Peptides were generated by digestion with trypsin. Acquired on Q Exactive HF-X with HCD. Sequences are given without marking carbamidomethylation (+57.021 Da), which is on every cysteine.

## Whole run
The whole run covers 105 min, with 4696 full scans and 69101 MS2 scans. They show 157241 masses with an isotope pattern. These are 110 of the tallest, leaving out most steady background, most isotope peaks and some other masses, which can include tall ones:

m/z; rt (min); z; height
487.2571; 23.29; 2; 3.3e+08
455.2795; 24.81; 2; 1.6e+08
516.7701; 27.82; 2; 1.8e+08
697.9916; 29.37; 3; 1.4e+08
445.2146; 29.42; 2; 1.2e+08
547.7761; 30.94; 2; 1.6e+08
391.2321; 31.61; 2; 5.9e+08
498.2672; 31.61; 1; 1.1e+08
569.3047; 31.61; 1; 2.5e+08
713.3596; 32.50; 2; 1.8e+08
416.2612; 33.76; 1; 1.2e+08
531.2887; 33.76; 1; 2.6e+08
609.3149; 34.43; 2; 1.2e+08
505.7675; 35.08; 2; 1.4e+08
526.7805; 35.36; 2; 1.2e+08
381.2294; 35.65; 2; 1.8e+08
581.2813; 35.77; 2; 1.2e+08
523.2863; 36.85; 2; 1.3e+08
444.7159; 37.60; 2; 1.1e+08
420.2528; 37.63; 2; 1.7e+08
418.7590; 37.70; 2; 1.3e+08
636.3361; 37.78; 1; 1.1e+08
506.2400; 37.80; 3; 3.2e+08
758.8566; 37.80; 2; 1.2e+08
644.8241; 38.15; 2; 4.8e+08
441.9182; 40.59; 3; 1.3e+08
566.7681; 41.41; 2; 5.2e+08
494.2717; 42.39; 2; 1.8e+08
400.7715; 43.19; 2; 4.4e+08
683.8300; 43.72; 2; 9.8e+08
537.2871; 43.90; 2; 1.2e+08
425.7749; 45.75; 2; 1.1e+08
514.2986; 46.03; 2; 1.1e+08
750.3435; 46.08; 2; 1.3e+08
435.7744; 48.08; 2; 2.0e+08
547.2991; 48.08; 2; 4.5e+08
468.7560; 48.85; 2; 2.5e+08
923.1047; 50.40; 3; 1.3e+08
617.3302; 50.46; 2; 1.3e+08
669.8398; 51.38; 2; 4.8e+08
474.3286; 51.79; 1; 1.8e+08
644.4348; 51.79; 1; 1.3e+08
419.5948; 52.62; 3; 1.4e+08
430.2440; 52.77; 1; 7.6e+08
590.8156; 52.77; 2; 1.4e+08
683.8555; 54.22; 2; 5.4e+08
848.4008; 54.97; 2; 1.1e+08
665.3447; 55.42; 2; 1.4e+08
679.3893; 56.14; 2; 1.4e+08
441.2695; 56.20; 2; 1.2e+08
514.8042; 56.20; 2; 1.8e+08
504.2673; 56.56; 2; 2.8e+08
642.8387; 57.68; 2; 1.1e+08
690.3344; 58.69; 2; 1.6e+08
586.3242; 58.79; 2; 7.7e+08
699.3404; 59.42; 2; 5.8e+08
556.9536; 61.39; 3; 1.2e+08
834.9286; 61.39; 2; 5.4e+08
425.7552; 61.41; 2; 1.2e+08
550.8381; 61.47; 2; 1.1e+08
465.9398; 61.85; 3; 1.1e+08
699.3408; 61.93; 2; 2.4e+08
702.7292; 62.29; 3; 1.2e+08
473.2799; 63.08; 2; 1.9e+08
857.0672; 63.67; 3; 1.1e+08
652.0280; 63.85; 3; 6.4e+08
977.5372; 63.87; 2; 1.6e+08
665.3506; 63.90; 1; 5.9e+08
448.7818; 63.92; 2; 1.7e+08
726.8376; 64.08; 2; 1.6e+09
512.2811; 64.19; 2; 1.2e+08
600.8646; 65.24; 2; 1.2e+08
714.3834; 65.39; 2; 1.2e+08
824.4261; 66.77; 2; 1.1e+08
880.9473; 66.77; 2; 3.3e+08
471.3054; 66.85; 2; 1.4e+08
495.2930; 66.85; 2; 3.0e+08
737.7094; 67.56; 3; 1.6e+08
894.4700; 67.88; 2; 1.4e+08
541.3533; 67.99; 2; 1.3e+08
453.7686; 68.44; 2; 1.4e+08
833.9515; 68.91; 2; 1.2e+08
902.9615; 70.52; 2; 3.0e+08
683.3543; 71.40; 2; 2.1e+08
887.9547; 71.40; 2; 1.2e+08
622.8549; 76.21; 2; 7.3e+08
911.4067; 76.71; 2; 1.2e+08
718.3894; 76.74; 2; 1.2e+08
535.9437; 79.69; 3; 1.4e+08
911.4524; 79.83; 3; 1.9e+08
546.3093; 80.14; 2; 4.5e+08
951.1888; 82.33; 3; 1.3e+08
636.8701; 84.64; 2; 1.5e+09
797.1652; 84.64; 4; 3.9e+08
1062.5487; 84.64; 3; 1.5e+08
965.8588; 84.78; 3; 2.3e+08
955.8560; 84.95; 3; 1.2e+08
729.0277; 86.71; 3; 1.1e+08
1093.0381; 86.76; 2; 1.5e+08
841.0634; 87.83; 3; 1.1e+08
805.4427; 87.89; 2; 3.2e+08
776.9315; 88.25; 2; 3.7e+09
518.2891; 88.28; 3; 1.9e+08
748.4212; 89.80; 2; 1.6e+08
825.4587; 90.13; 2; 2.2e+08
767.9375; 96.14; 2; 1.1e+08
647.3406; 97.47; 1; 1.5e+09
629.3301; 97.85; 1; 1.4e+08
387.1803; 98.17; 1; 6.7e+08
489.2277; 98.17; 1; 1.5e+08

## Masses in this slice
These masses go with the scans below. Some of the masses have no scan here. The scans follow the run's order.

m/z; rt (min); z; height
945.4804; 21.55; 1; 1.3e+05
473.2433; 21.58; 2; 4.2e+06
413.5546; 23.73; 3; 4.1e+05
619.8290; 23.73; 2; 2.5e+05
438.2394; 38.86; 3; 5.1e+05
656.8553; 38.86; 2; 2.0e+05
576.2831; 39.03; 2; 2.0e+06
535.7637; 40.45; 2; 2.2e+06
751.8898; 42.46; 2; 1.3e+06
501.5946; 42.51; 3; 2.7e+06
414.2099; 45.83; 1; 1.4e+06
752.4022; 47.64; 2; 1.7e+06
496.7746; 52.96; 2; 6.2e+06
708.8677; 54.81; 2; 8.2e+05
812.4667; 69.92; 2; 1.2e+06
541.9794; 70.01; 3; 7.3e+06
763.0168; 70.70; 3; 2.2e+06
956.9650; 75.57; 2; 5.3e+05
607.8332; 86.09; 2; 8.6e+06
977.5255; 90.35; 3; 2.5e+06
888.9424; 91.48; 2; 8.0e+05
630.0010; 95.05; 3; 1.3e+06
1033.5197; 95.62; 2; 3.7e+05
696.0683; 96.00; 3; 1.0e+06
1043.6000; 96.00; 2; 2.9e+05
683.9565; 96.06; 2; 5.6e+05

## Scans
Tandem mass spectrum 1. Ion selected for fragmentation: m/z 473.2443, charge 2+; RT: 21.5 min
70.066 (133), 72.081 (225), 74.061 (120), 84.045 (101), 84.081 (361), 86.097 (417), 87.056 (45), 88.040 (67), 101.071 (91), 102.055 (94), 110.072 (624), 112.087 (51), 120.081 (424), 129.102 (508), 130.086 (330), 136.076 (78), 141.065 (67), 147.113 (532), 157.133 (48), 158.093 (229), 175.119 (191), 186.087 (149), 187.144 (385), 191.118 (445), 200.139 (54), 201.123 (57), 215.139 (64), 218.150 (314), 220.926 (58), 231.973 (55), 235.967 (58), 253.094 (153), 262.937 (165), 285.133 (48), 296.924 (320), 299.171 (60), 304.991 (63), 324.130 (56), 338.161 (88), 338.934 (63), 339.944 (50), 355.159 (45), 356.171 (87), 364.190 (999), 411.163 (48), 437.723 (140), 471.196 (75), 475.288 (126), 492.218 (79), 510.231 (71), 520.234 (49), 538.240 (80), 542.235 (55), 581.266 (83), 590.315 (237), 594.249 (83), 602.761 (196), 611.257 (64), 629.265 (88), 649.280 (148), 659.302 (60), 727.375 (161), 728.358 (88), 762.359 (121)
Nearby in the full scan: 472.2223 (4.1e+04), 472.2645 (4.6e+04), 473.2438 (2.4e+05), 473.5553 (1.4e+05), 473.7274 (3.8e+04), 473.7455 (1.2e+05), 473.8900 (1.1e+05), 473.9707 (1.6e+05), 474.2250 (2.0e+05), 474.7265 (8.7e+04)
Rank 1: AFHDASVAK
Posterior probability: 0.99
Ion assignments: 72.081: Imm-V, 84.081: Imm-K-NH3, 88.040: Imm-D, 110.072: Imm-H, 120.081: Imm-F, 129.102: y_1-H2O, 130.086: y_1-NH3, 147.113: y_1, 191.118: a_2, 200.139: y_2-H2O, 201.123: y_2-NH3, 218.150: y_2, 253.094: internal-HD, 285.133: internal-FH, 324.130: internal-HDA, 338.161: b_3-H2O, 356.171: b_3, 364.190: y_7^2, 411.163: internal-HDAS, 437.723: y_8^2, 471.196: b_4, 475.288: y_5, 542.235: b_5, 590.315: y_6, 611.257: b_6-H2O, 629.265: b_6, 727.375: y_7

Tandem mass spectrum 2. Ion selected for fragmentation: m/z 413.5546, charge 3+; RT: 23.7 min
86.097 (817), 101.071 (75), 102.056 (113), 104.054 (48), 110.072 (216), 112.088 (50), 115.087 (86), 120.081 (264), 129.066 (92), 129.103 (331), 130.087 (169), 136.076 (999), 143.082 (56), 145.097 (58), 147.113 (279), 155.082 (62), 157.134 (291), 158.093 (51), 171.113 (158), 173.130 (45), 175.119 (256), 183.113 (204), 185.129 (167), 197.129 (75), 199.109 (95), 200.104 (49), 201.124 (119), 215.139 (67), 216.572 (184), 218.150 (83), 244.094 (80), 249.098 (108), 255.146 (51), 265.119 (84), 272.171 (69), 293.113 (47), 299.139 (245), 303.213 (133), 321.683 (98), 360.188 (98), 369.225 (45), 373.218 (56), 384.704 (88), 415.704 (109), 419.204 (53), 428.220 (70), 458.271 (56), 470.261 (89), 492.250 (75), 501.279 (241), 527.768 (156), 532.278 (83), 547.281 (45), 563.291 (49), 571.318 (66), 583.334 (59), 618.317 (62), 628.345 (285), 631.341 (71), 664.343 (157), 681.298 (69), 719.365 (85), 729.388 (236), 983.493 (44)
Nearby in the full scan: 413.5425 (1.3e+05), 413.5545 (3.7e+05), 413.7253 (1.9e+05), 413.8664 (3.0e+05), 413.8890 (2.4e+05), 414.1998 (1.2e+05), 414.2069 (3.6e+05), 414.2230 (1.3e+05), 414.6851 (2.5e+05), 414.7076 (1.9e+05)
Rank 1: LAAGASHVDQAAK
Posterior probability: 0.99
Ion assignments: 86.097: Imm-L/I, 101.071: Imm-Q, 110.072: Imm-H, 129.103: y_1-H2O, 130.087: y_1-NH3, 145.097: y_3^2, 147.113: y_1, 157.134: a_2, 185.129: b_2, 200.104: internal-AAG, 201.124: y_2-NH3, 218.150: y_2, 384.704: y_7^2, 428.220: y_8^2, 492.250: y_10^2, 527.768: y_11^2, 532.278: y_5, 563.291: y_12^2, 631.341: y_6, 983.493: y_10

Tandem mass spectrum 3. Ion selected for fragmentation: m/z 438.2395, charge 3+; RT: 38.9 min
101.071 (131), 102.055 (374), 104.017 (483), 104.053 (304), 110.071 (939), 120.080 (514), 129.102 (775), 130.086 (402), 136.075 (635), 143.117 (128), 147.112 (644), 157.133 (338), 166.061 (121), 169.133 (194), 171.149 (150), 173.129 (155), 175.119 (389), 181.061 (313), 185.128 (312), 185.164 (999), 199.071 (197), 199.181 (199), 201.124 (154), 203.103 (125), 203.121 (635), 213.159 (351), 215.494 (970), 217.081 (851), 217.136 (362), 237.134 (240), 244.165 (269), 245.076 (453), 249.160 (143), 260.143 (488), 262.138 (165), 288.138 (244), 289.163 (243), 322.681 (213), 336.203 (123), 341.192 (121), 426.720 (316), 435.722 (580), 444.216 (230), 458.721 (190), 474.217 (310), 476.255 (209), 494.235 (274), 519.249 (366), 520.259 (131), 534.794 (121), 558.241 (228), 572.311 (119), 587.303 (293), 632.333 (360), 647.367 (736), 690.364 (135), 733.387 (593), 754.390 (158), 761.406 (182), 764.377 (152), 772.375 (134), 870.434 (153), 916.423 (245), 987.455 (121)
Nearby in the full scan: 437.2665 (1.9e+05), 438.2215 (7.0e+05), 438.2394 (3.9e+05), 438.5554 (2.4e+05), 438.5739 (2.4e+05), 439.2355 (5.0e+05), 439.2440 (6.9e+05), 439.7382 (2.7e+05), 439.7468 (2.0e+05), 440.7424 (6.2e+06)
Rank 1: IVLAGSTIHNCK
Posterior probability: 0.99
Ion assignments: 110.071: Imm-H, 129.102: y_1-H2O, 130.086: y_1-NH3, 147.112: y_1, 185.164: a_2, 213.159: b_2, 458.721: y_8^2, 494.235: y_9^2, 558.241: y_4, 772.375: y_6, 916.423: y_8, 987.455: y_9

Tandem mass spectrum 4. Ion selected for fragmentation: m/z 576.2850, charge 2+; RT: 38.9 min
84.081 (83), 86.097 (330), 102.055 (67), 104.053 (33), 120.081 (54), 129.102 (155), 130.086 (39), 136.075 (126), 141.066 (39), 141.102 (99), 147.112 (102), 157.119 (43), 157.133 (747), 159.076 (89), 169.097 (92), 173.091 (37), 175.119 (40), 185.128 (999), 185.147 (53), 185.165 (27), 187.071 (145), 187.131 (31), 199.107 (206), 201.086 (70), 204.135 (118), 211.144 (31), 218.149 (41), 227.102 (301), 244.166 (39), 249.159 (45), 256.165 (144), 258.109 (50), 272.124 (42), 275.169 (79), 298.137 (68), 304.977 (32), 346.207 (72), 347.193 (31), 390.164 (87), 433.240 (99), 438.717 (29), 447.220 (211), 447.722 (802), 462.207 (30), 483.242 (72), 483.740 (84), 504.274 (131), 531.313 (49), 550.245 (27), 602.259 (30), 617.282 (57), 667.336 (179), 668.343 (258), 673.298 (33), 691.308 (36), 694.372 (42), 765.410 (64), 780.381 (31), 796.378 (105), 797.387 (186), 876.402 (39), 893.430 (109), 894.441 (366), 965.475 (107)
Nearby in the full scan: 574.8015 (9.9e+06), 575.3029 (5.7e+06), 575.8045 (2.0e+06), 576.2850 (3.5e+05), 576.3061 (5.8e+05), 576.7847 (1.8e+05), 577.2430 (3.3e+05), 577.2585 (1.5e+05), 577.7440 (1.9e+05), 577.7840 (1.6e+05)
Rank 1: GEAEAYAIEAK
Posterior probability: 0.99
Ion assignments: 84.081: Imm-K-NH3, 86.097: Imm-L/I, 102.055: Imm-E, 129.102: y_1-H2O, 130.086: y_1-NH3, 136.075: Imm-Y, 147.112: y_1, 159.076: a_2, 187.071: b_2, 218.149: y_2, 258.109: b_3, 272.124: internal-AEA, 347.193: y_3, 483.242: y_9^2, 483.740: y_9^2+i, 531.313: y_5, 694.372: y_6, 765.410: y_7, 894.441: y_8, 965.475: y_9

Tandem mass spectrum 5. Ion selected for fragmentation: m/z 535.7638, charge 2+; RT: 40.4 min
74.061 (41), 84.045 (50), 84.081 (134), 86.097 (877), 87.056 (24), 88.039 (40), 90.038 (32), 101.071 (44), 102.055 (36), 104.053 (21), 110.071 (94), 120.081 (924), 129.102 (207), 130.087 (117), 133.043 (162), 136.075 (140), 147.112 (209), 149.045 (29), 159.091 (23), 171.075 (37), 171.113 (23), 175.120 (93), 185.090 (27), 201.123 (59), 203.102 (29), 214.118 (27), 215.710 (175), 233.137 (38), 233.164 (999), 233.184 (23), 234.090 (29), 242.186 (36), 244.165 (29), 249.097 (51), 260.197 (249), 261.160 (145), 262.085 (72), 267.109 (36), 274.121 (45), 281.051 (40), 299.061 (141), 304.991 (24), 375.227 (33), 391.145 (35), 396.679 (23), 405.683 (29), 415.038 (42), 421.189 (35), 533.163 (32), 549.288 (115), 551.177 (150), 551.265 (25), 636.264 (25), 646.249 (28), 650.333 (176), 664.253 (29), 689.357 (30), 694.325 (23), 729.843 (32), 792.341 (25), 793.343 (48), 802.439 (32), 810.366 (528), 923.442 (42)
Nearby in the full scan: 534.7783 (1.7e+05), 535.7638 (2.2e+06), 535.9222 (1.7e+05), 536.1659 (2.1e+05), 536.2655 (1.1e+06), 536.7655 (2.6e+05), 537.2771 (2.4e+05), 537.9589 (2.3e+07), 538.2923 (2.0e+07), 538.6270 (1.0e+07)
Rank 1: FICTSSDIK
Posterior probability: 0.99
Ion assignments: 74.061: Imm-T, 84.081: Imm-K-NH3, 86.097: Imm-L/I, 88.039: Imm-D, 120.081: Imm-F, 129.102: y_1-H2O, 130.087: y_1-NH3, 133.043: Imm-C(cam), 147.112: y_1, 233.164: a_2, 234.090: internal-CT-CO, 242.186: y_2-H2O, 260.197: y_2, 261.160: b_2, 262.085: internal-CT, 274.121: internal-IC, 375.227: y_3, 391.145: internal-TSSD, 396.679: y_7-H2O^2, 405.683: y_7^2, 421.189: b_3, 549.288: y_5, 650.333: y_6, 793.343: y_7-NH3, 810.366: y_7, 923.442: y_8

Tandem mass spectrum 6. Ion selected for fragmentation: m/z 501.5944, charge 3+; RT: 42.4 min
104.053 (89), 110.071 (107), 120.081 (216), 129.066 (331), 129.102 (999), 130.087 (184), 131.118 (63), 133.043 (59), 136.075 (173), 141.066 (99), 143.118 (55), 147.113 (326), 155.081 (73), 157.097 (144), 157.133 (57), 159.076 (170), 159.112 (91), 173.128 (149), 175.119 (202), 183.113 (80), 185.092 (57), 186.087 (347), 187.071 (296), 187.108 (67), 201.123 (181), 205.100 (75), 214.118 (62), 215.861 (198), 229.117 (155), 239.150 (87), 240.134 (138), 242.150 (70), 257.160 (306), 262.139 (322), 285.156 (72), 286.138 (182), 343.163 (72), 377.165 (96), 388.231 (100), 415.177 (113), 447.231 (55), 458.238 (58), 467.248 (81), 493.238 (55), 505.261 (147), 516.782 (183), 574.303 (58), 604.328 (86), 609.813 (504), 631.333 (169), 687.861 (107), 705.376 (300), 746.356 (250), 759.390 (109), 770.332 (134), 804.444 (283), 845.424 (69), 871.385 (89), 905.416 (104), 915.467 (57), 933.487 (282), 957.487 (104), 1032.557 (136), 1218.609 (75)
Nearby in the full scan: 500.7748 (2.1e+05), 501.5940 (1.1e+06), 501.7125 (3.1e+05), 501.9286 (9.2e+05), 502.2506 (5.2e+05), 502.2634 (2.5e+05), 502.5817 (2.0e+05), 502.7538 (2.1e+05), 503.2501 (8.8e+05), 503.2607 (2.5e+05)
Rank 1: GAGVGEVEVTVKDDK
Posterior probability: 0.99
Ion assignments: 129.066: b_2, 129.102: y_1-H2O, 130.087: y_1-NH3, 147.113: y_1, 186.087: b_3, 214.118: internal-GVG, 257.160: a_4, 262.139: y_2, 285.156: b_4, 286.138: internal-VGE, 343.163: internal-GVGE, 377.165: y_3, 458.238: y_8-H2O^2, 467.248: y_8^2, 505.261: y_4, 516.782: y_9^2, 604.328: y_5, 609.813: y_11^2, 687.861: y_13^2, 705.376: y_6, 804.444: y_7, 933.487: y_8, 1032.557: y_9, 1218.609: y_11

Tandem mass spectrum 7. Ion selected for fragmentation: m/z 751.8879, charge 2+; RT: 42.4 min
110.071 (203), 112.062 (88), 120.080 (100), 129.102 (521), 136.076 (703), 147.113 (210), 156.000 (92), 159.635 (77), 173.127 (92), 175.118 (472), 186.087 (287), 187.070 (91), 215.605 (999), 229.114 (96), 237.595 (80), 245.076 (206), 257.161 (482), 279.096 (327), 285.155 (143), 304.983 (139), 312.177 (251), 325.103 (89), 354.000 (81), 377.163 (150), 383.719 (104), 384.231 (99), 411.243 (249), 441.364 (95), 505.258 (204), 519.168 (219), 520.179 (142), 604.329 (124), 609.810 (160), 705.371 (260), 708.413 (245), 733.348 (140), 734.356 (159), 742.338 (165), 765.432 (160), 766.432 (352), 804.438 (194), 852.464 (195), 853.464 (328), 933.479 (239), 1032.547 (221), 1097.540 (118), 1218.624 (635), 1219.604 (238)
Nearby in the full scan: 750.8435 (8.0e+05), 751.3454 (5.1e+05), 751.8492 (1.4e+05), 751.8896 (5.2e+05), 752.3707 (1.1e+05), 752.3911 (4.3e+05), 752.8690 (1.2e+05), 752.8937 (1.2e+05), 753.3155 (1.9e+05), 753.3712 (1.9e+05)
The same neutral mass as scan 6, at another charge and at about the same time. Recurring here: scan 6's y_4, y_5, y_6, y_7, y_8, y_9, y_11 and y_11^2.
Rank 1: GAGVGEVEVTVKDDK
Posterior probability: 0.99
Ion assignments: 129.102: y_1-H2O, 147.113: y_1, 186.087: b_3, 257.161: a_4, 285.155: b_4, 377.163: y_3, 505.258: y_4, 604.329: y_5, 609.810: y_11^2, 705.371: y_6, 804.438: y_7, 933.479: y_8, 1032.547: y_9, 1218.624: y_11

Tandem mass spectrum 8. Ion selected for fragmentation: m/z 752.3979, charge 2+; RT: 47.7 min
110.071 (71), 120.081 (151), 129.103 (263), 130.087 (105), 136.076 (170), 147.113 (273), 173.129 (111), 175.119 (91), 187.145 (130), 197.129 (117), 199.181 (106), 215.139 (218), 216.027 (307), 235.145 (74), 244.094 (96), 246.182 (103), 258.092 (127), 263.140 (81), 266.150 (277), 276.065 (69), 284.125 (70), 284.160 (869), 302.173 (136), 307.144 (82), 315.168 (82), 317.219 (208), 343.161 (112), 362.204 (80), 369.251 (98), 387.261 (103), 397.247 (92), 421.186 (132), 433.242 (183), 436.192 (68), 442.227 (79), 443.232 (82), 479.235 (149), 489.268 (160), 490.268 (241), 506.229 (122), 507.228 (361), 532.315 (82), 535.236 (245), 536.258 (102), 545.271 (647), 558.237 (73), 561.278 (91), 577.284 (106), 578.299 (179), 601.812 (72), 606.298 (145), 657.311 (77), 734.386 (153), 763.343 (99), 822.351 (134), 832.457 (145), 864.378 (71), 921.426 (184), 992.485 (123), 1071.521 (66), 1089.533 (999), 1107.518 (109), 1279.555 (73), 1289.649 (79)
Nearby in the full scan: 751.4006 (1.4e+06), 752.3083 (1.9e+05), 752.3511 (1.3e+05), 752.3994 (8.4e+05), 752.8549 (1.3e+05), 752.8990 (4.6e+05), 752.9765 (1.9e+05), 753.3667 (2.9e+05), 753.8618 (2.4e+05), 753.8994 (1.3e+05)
Rank 1: LTSLPCTAQVASQK
Posterior probability: 0.99
Ion assignments: 129.103: y_1-H2O, 130.087: y_1-NH3, 147.113: y_1, 187.145: a_2, 197.129: b_2-H2O, 215.139: b_2, 258.092: internal-PC, 284.160: b_3-H2O, 302.173: b_3, 362.204: y_3, 397.247: b_4-H2O, 433.242: y_4, 532.315: y_5, 536.258: y_10-H2O^2, 545.271: y_10^2, 558.237: internal-PCTAQ, 601.812: y_11^2, 832.457: y_8, 992.485: y_9, 1071.521: y_10-H2O, 1089.533: y_10, 1289.649: y_12

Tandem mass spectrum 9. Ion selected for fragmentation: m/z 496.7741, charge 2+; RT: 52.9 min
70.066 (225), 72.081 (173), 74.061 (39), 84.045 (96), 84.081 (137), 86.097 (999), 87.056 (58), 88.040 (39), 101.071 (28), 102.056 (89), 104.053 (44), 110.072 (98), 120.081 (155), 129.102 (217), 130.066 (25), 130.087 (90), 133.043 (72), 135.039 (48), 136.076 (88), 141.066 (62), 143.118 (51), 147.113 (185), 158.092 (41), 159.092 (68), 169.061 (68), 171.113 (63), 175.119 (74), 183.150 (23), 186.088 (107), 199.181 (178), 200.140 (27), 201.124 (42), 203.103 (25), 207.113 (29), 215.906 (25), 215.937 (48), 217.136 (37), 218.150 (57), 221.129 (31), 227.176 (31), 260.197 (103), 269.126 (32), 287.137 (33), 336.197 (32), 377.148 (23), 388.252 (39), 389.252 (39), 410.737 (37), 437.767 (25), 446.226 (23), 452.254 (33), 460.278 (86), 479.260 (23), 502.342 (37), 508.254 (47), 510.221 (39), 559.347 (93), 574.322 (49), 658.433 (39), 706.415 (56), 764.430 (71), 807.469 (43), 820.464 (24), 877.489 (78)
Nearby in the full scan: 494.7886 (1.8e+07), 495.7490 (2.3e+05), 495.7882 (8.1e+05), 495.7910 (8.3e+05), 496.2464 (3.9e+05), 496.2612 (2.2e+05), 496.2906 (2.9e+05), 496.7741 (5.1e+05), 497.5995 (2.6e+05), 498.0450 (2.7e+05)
Rank 1: ANTFVAQ[Deamidated]LK
Posterior probability: 0.80
Other candidates: ANTFVAELK 0.15
Ion assignments (best match): 72.081: Imm-V, 74.061: Imm-T, 84.081: Imm-K-NH3, 86.097: Imm-L/I, 87.056: Imm-N, 120.081: Imm-F, 129.102: y_1-H2O, 130.087: y_1-NH3, 143.118: internal-VA-CO, 147.113: y_1, 158.092: a_2, 169.061: b_2-NH3, 171.113: internal-VA, 186.088: b_2, 260.197: y_2, 269.126: b_3-H2O, 287.137: b_3, 452.254: y_8-H2O^2, 460.278: y_4, 559.347: y_5, 706.415: y_6, 807.469: y_7

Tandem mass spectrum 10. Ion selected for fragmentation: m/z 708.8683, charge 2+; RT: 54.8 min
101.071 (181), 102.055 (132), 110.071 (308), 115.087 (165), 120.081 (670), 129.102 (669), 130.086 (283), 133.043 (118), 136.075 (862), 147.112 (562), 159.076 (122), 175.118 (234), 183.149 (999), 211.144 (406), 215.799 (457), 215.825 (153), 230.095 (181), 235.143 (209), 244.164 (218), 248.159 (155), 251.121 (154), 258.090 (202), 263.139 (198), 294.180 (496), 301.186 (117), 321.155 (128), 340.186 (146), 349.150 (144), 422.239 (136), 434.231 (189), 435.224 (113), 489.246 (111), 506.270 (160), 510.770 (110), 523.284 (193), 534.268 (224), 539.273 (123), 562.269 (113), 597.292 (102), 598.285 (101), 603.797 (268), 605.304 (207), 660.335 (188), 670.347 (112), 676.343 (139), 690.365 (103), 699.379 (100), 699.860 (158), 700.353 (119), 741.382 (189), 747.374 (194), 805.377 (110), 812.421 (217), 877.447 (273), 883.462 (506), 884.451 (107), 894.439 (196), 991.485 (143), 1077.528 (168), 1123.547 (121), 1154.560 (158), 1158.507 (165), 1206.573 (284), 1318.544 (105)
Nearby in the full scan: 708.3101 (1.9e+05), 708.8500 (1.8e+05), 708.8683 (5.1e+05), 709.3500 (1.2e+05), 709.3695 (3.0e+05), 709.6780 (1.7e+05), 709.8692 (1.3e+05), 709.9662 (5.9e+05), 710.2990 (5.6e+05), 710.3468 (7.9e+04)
Rank 1: PIEGHAAAFTQFK
Posterior probability: 0.99
Ion assignments: 101.071: Imm-Q, 102.055: Imm-E, 110.071: Imm-H, 120.081: Imm-F, 129.102: y_1-H2O, 130.086: y_1-NH3, 147.112: y_1, 183.149: a_2, 211.144: b_2, 294.180: y_2, 340.186: b_3, 422.239: y_3, 489.246: b_10-H2O^2, 506.270: y_4-NH3, 510.770: y_9^2, 523.284: y_4, 534.268: b_5, 539.273: y_10^2, 562.269: b_11^2, 603.797: y_11^2, 605.304: b_6, 660.335: y_12^2, 670.347: y_5, 676.343: b_7, 699.860: parent-H2O^2, 700.353: parent-NH3^2, 741.382: y_6, 747.374: b_8, 812.421: y_7, 883.462: y_8, 894.439: b_9, 1077.528: y_10, 1123.547: b_11, 1206.573: y_11

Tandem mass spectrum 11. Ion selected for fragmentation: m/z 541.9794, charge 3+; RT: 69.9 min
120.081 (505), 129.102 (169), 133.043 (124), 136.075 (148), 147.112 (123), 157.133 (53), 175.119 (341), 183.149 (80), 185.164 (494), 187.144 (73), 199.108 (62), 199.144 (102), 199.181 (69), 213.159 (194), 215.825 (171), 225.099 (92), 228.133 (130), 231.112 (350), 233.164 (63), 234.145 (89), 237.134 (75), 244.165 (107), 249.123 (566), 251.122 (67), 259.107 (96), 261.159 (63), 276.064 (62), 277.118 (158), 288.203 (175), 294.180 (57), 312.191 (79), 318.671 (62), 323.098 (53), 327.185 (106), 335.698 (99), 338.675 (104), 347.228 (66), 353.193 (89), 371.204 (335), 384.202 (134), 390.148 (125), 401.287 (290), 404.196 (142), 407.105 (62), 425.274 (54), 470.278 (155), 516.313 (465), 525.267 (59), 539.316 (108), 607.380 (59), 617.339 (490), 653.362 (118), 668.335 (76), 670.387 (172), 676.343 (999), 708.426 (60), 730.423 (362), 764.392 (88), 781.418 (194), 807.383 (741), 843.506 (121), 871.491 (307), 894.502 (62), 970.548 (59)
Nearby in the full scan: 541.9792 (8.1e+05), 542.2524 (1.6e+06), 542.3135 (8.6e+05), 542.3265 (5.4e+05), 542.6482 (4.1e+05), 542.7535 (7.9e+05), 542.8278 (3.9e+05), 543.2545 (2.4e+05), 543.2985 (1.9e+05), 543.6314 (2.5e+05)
Rank 1: LPTINNQLIFVHSK
Posterior probability: 0.99
Ion assignments: 120.081: Imm-F, 129.102: y_1-H2O, 147.112: y_1, 183.149: a_2, 234.145: y_2, 294.180: b_3-H2O, 312.191: b_3, 353.193: y_3-H2O, 371.204: y_3, 384.202: internal-FVH, 425.274: b_4, 539.316: b_5, 617.339: y_5, 653.362: b_6, 668.335: internal-PTINNQ, 730.423: y_6, 764.392: b_7-NH3, 781.418: b_7, 843.506: y_7, 894.502: b_8

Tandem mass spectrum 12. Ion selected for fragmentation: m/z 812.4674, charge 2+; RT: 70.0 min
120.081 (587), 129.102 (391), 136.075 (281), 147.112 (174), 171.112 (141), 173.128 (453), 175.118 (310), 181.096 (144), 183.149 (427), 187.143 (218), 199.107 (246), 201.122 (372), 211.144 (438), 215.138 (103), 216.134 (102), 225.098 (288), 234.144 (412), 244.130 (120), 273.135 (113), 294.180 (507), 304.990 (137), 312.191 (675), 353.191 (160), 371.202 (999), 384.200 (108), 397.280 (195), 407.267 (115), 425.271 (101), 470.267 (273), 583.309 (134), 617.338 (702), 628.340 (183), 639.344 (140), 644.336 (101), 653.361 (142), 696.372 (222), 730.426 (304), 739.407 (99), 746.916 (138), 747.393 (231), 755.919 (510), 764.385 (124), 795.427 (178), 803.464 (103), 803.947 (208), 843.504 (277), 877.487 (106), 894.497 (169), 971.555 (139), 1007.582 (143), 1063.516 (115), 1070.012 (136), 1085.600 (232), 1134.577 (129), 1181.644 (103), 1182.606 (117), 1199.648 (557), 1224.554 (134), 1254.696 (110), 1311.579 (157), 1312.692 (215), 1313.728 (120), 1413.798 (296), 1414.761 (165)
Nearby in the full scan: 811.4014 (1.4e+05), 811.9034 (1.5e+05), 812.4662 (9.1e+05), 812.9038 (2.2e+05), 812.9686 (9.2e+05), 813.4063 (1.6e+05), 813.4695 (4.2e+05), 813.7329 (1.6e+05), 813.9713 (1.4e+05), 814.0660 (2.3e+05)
Same neutral mass as scan 11, in a different charge state and at about the same time. The peaks in common include that scan's b_6, b_8, y_1, y_2, y_3, y_5, y_6 and y_7.
Rank 1: LPTINNQLIFVHSK
Posterior probability: 0.99
Ion assignments: 120.081: Imm-F, 129.102: y_1-H2O, 147.112: y_1, 171.112: internal-PT-CO, 181.096: internal-PT-H2O, 183.149: a_2, 187.143: internal-TI-CO, 199.107: internal-PT, 211.144: b_2, 215.138: internal-TI, 216.134: y_2-H2O, 225.098: internal-HS, 234.144: y_2, 294.180: b_3-H2O, 312.191: b_3, 353.191: y_3-H2O, 371.202: y_3, 384.200: internal-FVH, 397.280: a_4, 407.267: b_4-H2O, 425.271: b_4, 470.267: y_4, 617.338: y_5, 653.361: b_6, 730.426: y_6, 739.407: b_13^2, 746.916: y_13-H2O^2, 755.919: y_13^2, 764.385: b_7-NH3, 803.464: parent-H2O^2, 803.947: parent-NH3^2, 843.504: y_7, 894.497: b_8, 971.555: y_8, 1007.582: b_9, 1085.600: y_9, 1181.644: y_10-H2O, 1182.606: y_10-NH3, 1199.648: y_10

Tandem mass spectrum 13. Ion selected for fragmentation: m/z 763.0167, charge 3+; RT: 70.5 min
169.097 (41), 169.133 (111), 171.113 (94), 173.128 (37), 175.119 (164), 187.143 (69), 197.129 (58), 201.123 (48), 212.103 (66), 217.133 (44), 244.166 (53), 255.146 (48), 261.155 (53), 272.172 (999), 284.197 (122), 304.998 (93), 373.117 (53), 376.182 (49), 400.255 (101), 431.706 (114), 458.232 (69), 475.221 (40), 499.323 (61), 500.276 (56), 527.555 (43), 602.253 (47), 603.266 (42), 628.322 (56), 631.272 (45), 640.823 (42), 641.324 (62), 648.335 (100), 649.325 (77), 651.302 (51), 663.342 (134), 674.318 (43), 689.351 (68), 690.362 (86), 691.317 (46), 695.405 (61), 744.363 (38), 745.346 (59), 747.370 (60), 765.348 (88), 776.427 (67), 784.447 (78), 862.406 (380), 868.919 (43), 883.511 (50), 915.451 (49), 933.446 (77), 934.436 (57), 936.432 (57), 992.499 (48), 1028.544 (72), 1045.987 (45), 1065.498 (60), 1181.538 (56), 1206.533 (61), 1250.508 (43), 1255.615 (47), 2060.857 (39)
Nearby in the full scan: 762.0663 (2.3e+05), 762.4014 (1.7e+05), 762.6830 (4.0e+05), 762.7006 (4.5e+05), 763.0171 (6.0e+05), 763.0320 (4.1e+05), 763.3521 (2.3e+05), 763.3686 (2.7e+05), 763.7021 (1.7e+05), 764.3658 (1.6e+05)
Rank 1: YGLDATAVGDEGGFAPNFQDNK isolated at M+1
Posterior probability: 0.90
Ion assignments: 261.155: y_2, 376.182: y_3, 431.706: y_7^2, 603.266: b_6-H2O, 651.302: y_5, 674.318: b_7-H2O, 765.348: y_6, 862.406: y_7, 933.446: y_8, 1206.533: b_13

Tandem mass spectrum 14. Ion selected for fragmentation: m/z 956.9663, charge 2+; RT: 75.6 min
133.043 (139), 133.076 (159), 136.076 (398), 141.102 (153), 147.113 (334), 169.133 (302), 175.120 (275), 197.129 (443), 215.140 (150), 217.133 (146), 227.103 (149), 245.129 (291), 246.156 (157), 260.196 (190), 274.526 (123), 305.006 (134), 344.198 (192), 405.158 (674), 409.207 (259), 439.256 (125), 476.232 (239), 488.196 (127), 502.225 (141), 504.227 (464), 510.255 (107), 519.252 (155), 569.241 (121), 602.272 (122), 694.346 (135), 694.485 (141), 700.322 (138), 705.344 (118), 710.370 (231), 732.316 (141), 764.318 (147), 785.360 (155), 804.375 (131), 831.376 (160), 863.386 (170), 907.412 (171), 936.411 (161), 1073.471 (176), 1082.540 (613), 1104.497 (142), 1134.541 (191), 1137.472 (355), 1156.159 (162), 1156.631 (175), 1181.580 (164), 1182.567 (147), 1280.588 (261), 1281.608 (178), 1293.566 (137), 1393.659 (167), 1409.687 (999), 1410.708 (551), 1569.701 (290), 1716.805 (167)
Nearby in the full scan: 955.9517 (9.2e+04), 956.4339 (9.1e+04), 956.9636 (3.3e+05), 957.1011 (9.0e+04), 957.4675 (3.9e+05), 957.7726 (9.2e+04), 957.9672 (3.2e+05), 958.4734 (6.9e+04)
Rank 1: VPFCPMVGSEVYSAEIK
Posterior probability: 0.99
Ion assignments: 133.043: Imm-C(cam), 136.076: Imm-Y, 147.113: y_1, 169.133: a_2, 197.129: b_2, 217.133: internal-PF-CO, 245.129: internal-PF, 260.196: y_2, 344.198: b_3, 405.158: internal-PFC, 476.232: a_4, 488.196: internal-CPMV, 504.227: b_4, 705.344: y_13^2, 710.370: y_6, 732.316: b_6, 785.360: y_14^2, 831.376: b_7, 907.412: y_16^2, 1082.540: y_10, 1104.497: b_10, 1409.687: y_13, 1569.701: y_14, 1716.805: y_15

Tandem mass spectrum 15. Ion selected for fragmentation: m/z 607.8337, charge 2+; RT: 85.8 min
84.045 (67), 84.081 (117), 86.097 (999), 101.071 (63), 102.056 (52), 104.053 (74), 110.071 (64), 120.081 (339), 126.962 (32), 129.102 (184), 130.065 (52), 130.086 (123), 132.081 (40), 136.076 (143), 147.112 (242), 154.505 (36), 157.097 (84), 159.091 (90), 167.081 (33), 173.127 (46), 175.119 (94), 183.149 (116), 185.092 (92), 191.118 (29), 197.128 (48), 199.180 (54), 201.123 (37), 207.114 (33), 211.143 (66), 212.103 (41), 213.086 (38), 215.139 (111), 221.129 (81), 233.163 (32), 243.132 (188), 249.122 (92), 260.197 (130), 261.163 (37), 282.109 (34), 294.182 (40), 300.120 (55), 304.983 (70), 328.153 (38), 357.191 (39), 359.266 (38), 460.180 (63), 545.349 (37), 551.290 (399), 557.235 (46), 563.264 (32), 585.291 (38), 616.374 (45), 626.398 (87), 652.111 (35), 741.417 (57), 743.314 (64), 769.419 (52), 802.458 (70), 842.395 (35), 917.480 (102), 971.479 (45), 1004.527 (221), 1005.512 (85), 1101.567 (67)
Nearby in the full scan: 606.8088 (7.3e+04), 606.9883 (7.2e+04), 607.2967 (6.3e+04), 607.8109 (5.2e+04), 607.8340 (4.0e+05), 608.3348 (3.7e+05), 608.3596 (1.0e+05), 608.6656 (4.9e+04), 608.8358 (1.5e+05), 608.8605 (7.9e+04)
Rank 1: LPSDWAWVLK
Posterior probability: 0.99
Ion assignments: 84.081: Imm-K-NH3, 86.097: Imm-L/I, 129.102: y_1-H2O, 130.086: y_1-NH3, 147.112: y_1, 157.097: internal-PS-CO, 159.091: Imm-W, 167.081: internal-PS-H2O, 183.149: a_2, 185.092: internal-PS, 211.143: b_2, 260.197: y_2, 282.109: internal-PSD-H2O, 300.120: internal-PSD, 357.191: internal-AWV, 359.266: y_3, 460.180: internal-SDWA, 545.349: y_4, 551.290: y_9^2, 557.235: internal-PSDWA, 616.374: y_5, 743.314: internal-PSDWAW, 802.458: y_6, 917.480: y_7, 1004.527: y_8, 1101.567: y_9

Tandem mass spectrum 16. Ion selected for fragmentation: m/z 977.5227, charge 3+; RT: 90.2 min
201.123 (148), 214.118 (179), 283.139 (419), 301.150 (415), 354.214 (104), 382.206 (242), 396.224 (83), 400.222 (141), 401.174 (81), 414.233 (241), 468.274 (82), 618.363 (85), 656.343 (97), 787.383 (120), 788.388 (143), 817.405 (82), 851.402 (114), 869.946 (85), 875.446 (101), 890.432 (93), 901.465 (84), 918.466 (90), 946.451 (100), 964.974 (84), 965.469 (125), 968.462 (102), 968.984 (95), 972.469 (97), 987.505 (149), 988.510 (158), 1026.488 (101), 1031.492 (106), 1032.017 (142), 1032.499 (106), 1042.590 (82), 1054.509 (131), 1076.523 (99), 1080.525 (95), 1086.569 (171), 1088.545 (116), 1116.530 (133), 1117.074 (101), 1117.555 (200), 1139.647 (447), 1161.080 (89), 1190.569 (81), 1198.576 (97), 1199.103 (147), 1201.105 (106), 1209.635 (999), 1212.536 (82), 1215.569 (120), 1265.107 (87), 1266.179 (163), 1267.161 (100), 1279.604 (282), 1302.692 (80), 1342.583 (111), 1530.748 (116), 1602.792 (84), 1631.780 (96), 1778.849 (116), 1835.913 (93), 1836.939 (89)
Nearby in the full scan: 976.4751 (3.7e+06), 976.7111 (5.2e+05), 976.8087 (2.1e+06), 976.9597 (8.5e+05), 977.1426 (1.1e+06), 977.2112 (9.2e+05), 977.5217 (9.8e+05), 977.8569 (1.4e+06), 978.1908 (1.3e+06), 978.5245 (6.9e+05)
Rank 1: VNSVLPGLVDTPHASQ[Ammonia-loss]YPP[Oxidation]EIVQMVLK
Posterior probability: 0.10
Other candidates: VNSVLPGLVDTPHASQ[Ammonia-loss]YP[Oxidation]PEIVQMVLK 0.10; VNSVLPGLVDTPHASQ[Ammonia-loss]YPPEIVQM[Oxidation]VLK 0.05; VNSVLPGLVDTPHASQYPPEIVQ[Ammonia-loss]M[Oxidation]VLK 0.05
Ion assignments (best match): 214.118: b_2, 283.139: b_3-H2O, 301.150: b_3, 382.206: b_4-H2O, 400.222: b_4, 414.233: internal-NSVL, 618.363: y_5, 656.343: b_13-H2O^2, 869.946: y_15^2, 918.466: y_16^2, 968.984: y_17^2, 1161.080: y_21^2, 1201.105: y_22-NH3^2, 1209.635: y_22^2, 1266.179: y_23^2, 1835.913: y_16

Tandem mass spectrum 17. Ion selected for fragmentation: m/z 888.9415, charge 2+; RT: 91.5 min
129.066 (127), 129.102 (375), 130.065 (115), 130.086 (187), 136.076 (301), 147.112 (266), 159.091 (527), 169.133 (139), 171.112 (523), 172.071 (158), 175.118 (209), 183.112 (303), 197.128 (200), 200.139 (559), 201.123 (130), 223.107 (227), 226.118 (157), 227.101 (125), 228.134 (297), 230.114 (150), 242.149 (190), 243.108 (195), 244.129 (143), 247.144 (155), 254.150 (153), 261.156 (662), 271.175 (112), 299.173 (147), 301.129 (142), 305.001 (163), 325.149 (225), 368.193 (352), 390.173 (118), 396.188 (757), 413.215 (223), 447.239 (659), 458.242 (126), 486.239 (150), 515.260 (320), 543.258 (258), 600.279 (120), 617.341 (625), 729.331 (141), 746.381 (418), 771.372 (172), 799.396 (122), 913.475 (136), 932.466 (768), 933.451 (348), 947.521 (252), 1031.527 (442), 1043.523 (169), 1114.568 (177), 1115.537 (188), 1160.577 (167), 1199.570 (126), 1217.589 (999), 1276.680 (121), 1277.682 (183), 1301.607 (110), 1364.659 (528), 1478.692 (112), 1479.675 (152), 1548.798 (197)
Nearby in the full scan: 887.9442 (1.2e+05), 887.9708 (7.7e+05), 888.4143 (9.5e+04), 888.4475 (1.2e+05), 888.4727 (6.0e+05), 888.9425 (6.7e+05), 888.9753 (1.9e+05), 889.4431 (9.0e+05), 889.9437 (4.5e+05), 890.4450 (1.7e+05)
Rank 1: LGAGNFGEVWEGLWNK
Posterior probability: 0.99
Ion assignments: 129.066: internal-GA, 129.102: y_1-H2O, 130.086: y_1-NH3, 147.112: y_1, 159.091: Imm-W, 171.112: b_2, 172.071: internal-GN, 242.149: b_3, 243.108: internal-AGN, 244.129: y_2-NH3, 261.156: y_2, 271.175: a_4, 299.173: b_4, 301.129: internal-WN, 390.173: internal-AGNF, 396.188: b_5-NH3, 413.215: b_5, 447.239: y_3, 543.258: b_6-NH3, 600.279: b_7-NH3, 617.341: y_5, 729.331: b_8-NH3, 746.381: y_6, 932.466: y_7, 1031.527: y_8, 1160.577: y_9, 1199.570: b_12-H2O, 1217.589: y_10, 1364.659: y_11, 1478.692: y_12

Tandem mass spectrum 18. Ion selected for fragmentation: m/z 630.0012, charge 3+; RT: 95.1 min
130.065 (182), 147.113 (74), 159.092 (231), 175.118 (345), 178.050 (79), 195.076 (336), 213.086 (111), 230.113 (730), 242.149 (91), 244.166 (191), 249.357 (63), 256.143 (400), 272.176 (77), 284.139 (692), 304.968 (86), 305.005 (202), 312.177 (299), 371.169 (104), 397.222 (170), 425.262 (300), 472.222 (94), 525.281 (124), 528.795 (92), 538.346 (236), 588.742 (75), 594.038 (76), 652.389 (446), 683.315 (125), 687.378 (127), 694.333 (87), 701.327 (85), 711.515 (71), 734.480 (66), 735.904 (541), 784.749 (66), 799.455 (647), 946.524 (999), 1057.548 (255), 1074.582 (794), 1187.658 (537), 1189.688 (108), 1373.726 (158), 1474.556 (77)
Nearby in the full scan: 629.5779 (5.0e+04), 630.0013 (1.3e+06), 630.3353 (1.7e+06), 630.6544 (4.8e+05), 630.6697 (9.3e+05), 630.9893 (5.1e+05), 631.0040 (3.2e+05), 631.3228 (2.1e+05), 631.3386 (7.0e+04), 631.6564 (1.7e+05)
Rank 1: TQTSPWLQFFNLLHR
Posterior probability: 0.99
Ion assignments: 159.092: Imm-W, 175.118: y_1, 213.086: b_2-NH3, 230.113: b_2, 242.149: internal-LQ, 256.143: internal-PW-CO, 284.139: internal-PW, 312.177: y_2, 371.169: internal-SPW, 397.222: internal-PWL, 425.262: y_3, 472.222: internal-TSPW, 525.281: internal-PWLQ, 538.346: y_4, 652.389: y_5, 683.315: b_6-H2O, 687.378: y_10^2, 701.327: b_6, 735.904: y_11^2, 799.455: y_6, 946.524: y_7, 1057.548: y_8-NH3, 1074.582: y_8, 1187.658: y_9

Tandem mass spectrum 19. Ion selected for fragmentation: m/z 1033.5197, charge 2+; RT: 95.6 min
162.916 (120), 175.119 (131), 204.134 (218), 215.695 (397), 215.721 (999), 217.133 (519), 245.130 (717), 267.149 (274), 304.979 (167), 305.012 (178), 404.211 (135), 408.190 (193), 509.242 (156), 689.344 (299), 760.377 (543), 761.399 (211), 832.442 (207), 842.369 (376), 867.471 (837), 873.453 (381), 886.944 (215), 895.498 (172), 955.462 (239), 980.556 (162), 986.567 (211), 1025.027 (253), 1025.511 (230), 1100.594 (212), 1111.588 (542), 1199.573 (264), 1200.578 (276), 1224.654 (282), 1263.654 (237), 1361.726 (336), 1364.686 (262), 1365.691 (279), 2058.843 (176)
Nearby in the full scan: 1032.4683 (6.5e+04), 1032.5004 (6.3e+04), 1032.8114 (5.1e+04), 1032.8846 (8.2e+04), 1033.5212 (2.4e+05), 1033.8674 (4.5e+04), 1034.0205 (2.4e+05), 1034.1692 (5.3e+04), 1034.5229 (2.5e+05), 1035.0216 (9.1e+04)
Rank 1: not identified

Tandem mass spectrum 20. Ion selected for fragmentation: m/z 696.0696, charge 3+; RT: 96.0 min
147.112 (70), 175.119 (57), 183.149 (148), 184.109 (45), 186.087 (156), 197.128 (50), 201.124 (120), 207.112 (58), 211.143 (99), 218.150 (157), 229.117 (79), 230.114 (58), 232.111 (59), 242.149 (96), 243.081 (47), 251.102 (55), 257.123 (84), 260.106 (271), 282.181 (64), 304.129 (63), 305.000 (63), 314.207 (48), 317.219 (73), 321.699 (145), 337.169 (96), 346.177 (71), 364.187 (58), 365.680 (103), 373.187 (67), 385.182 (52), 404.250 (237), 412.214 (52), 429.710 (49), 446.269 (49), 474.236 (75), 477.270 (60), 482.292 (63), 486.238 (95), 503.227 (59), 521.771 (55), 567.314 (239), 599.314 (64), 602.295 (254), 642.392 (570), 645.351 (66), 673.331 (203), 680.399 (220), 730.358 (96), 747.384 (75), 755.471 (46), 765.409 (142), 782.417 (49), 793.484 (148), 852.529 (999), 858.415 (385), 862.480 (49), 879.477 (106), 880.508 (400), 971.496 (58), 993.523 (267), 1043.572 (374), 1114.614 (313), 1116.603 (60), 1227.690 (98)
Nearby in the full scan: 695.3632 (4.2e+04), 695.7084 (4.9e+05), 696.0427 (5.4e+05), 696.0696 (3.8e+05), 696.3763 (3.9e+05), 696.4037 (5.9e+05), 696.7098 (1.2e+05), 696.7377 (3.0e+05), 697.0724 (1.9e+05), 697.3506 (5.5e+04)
Rank 1: NPPLTELLDLQPLPVSALR
Posterior probability: 0.90
Ion assignments: 175.119: y_1, 184.109: a_2, 321.699: y_6^2, 446.269: y_4, 642.392: y_6, 755.471: y_7, 765.409: b_7, 852.529: y_8, 880.508: y_16-H2O^2, 993.523: b_9
Probably mixed in: VCITGAAGQIAYSLLYSVAK/3 at m/z 695.71, with 147.112: y_1, 218.150: y_2, 260.106: b_2, 317.219: y_3, 373.187: b_3, 404.250: y_4, 474.236: b_4, 567.314: y_5, 602.295: b_6, 673.331: b_7, 680.399: y_6, 730.358: b_8, 793.484: y_7, 858.415: b_9, 971.496: b_10, 1043.572: y_9, 1114.614: y_10, 1227.690: y_11

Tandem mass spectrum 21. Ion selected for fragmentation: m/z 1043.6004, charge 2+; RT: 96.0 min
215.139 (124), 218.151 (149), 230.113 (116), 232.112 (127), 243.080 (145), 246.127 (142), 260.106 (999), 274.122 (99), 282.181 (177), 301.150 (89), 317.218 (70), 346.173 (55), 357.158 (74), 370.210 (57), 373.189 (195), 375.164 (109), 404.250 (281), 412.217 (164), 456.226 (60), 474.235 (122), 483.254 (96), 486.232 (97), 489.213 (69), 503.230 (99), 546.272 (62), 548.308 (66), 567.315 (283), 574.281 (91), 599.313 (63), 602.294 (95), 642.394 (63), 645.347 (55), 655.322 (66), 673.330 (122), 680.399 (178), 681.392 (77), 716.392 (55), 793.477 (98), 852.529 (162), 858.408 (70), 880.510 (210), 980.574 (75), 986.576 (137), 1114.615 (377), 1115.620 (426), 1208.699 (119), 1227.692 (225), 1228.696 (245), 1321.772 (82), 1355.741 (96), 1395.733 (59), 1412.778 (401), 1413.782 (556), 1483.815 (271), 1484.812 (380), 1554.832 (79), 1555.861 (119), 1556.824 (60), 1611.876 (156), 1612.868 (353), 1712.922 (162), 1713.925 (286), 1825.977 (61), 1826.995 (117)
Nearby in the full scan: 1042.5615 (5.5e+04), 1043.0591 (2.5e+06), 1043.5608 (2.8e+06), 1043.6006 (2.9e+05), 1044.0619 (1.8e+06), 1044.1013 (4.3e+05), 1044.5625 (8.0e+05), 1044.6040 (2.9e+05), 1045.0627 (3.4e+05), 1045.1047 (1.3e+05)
Rank 1: NPPLTELLDLQPLPVSALR
Posterior probability: 0.90
Ion assignments: 642.394: y_6, 852.529: y_8, 880.510: y_16-H2O^2, 986.576: y_18^2, 1208.699: y_11, 1321.772: y_12
Probably mixed in: VCITGAAGQIAYSLLYSVAK/2 at m/z 1043.06, with 218.151: y_2, 260.106: b_2, 317.218: y_3, 373.189: b_3, 404.250: y_4, 474.235: b_4, 567.315: y_5, 602.294: b_6, 673.330: b_7, 680.399: y_6, 793.477: y_7, 858.408: b_9, 1114.615: y_10, 1227.692: y_11, 1412.778: y_13, 1483.815: y_14, 1611.876: y_16, 1712.922: y_17

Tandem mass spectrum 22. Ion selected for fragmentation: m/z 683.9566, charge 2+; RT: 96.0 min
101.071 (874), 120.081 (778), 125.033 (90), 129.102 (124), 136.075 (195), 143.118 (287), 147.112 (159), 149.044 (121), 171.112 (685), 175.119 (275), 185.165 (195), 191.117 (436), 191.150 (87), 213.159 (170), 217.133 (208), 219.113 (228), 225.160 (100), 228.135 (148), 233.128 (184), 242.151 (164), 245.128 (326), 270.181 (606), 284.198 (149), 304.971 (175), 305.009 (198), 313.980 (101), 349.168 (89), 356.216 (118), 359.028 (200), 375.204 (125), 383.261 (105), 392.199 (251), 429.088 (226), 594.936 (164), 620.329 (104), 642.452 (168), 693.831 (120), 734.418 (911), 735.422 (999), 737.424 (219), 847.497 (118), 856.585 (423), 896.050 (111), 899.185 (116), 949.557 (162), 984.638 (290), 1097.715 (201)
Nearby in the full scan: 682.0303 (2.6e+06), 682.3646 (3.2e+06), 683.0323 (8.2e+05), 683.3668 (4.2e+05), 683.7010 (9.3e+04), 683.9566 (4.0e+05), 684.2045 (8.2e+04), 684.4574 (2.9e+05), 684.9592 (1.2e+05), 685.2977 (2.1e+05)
Rank 1: VAVLQTLGLLLVK
Posterior probability: 0.99
Ion assignments: 101.071: Imm-Q, 129.102: y_1-H2O, 143.118: a_2, 147.112: y_1, 171.112: b_2, 270.181: b_3, 284.198: internal-AVL, 383.261: b_4, 642.452: y_6, 856.585: y_8, 984.638: y_9, 1097.715: y_10

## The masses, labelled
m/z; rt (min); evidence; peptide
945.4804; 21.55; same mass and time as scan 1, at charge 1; AFHDASVAK
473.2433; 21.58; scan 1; AFHDASVAK
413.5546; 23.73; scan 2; LAAGASHVDQAAK
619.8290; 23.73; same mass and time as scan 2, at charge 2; LAAGASHVDQAAK
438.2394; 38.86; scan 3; IVLAGSTIHNCK
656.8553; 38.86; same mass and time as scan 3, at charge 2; IVLAGSTIHNCK
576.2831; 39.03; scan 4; GEAEAYAIEAK
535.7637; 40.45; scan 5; FICTSSDIK
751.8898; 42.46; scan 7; GAGVGEVEVTVKDDK
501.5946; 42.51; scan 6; GAGVGEVEVTVKDDK
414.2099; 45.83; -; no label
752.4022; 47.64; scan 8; LTSLPCTAQVASQK
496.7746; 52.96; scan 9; ANTFVAQ[Deamidated]LK (uncertain)
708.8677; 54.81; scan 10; PIEGHAAAFTQFK
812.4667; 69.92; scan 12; LPTINNQLIFVHSK
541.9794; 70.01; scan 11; LPTINNQLIFVHSK
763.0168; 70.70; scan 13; YGLDATAVGDEGGFAPNFQDNK isolated at M+1
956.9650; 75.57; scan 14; VPFCPMVGSEVYSAEIK
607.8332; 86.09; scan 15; LPSDWAWVLK
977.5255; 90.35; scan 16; VNSVLPGLVDTPHASQ[Ammonia-loss]YPP[Oxidation]EIVQMVLK (only a guess)
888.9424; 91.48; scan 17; LGAGNFGEVWEGLWNK
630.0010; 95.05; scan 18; TQTSPWLQFFNLLHR
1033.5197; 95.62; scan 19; no label
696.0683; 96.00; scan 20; NPPLTELLDLQPLPVSALR
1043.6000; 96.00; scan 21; NPPLTELLDLQPLPVSALR
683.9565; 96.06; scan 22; VAVLQTLGLLLVK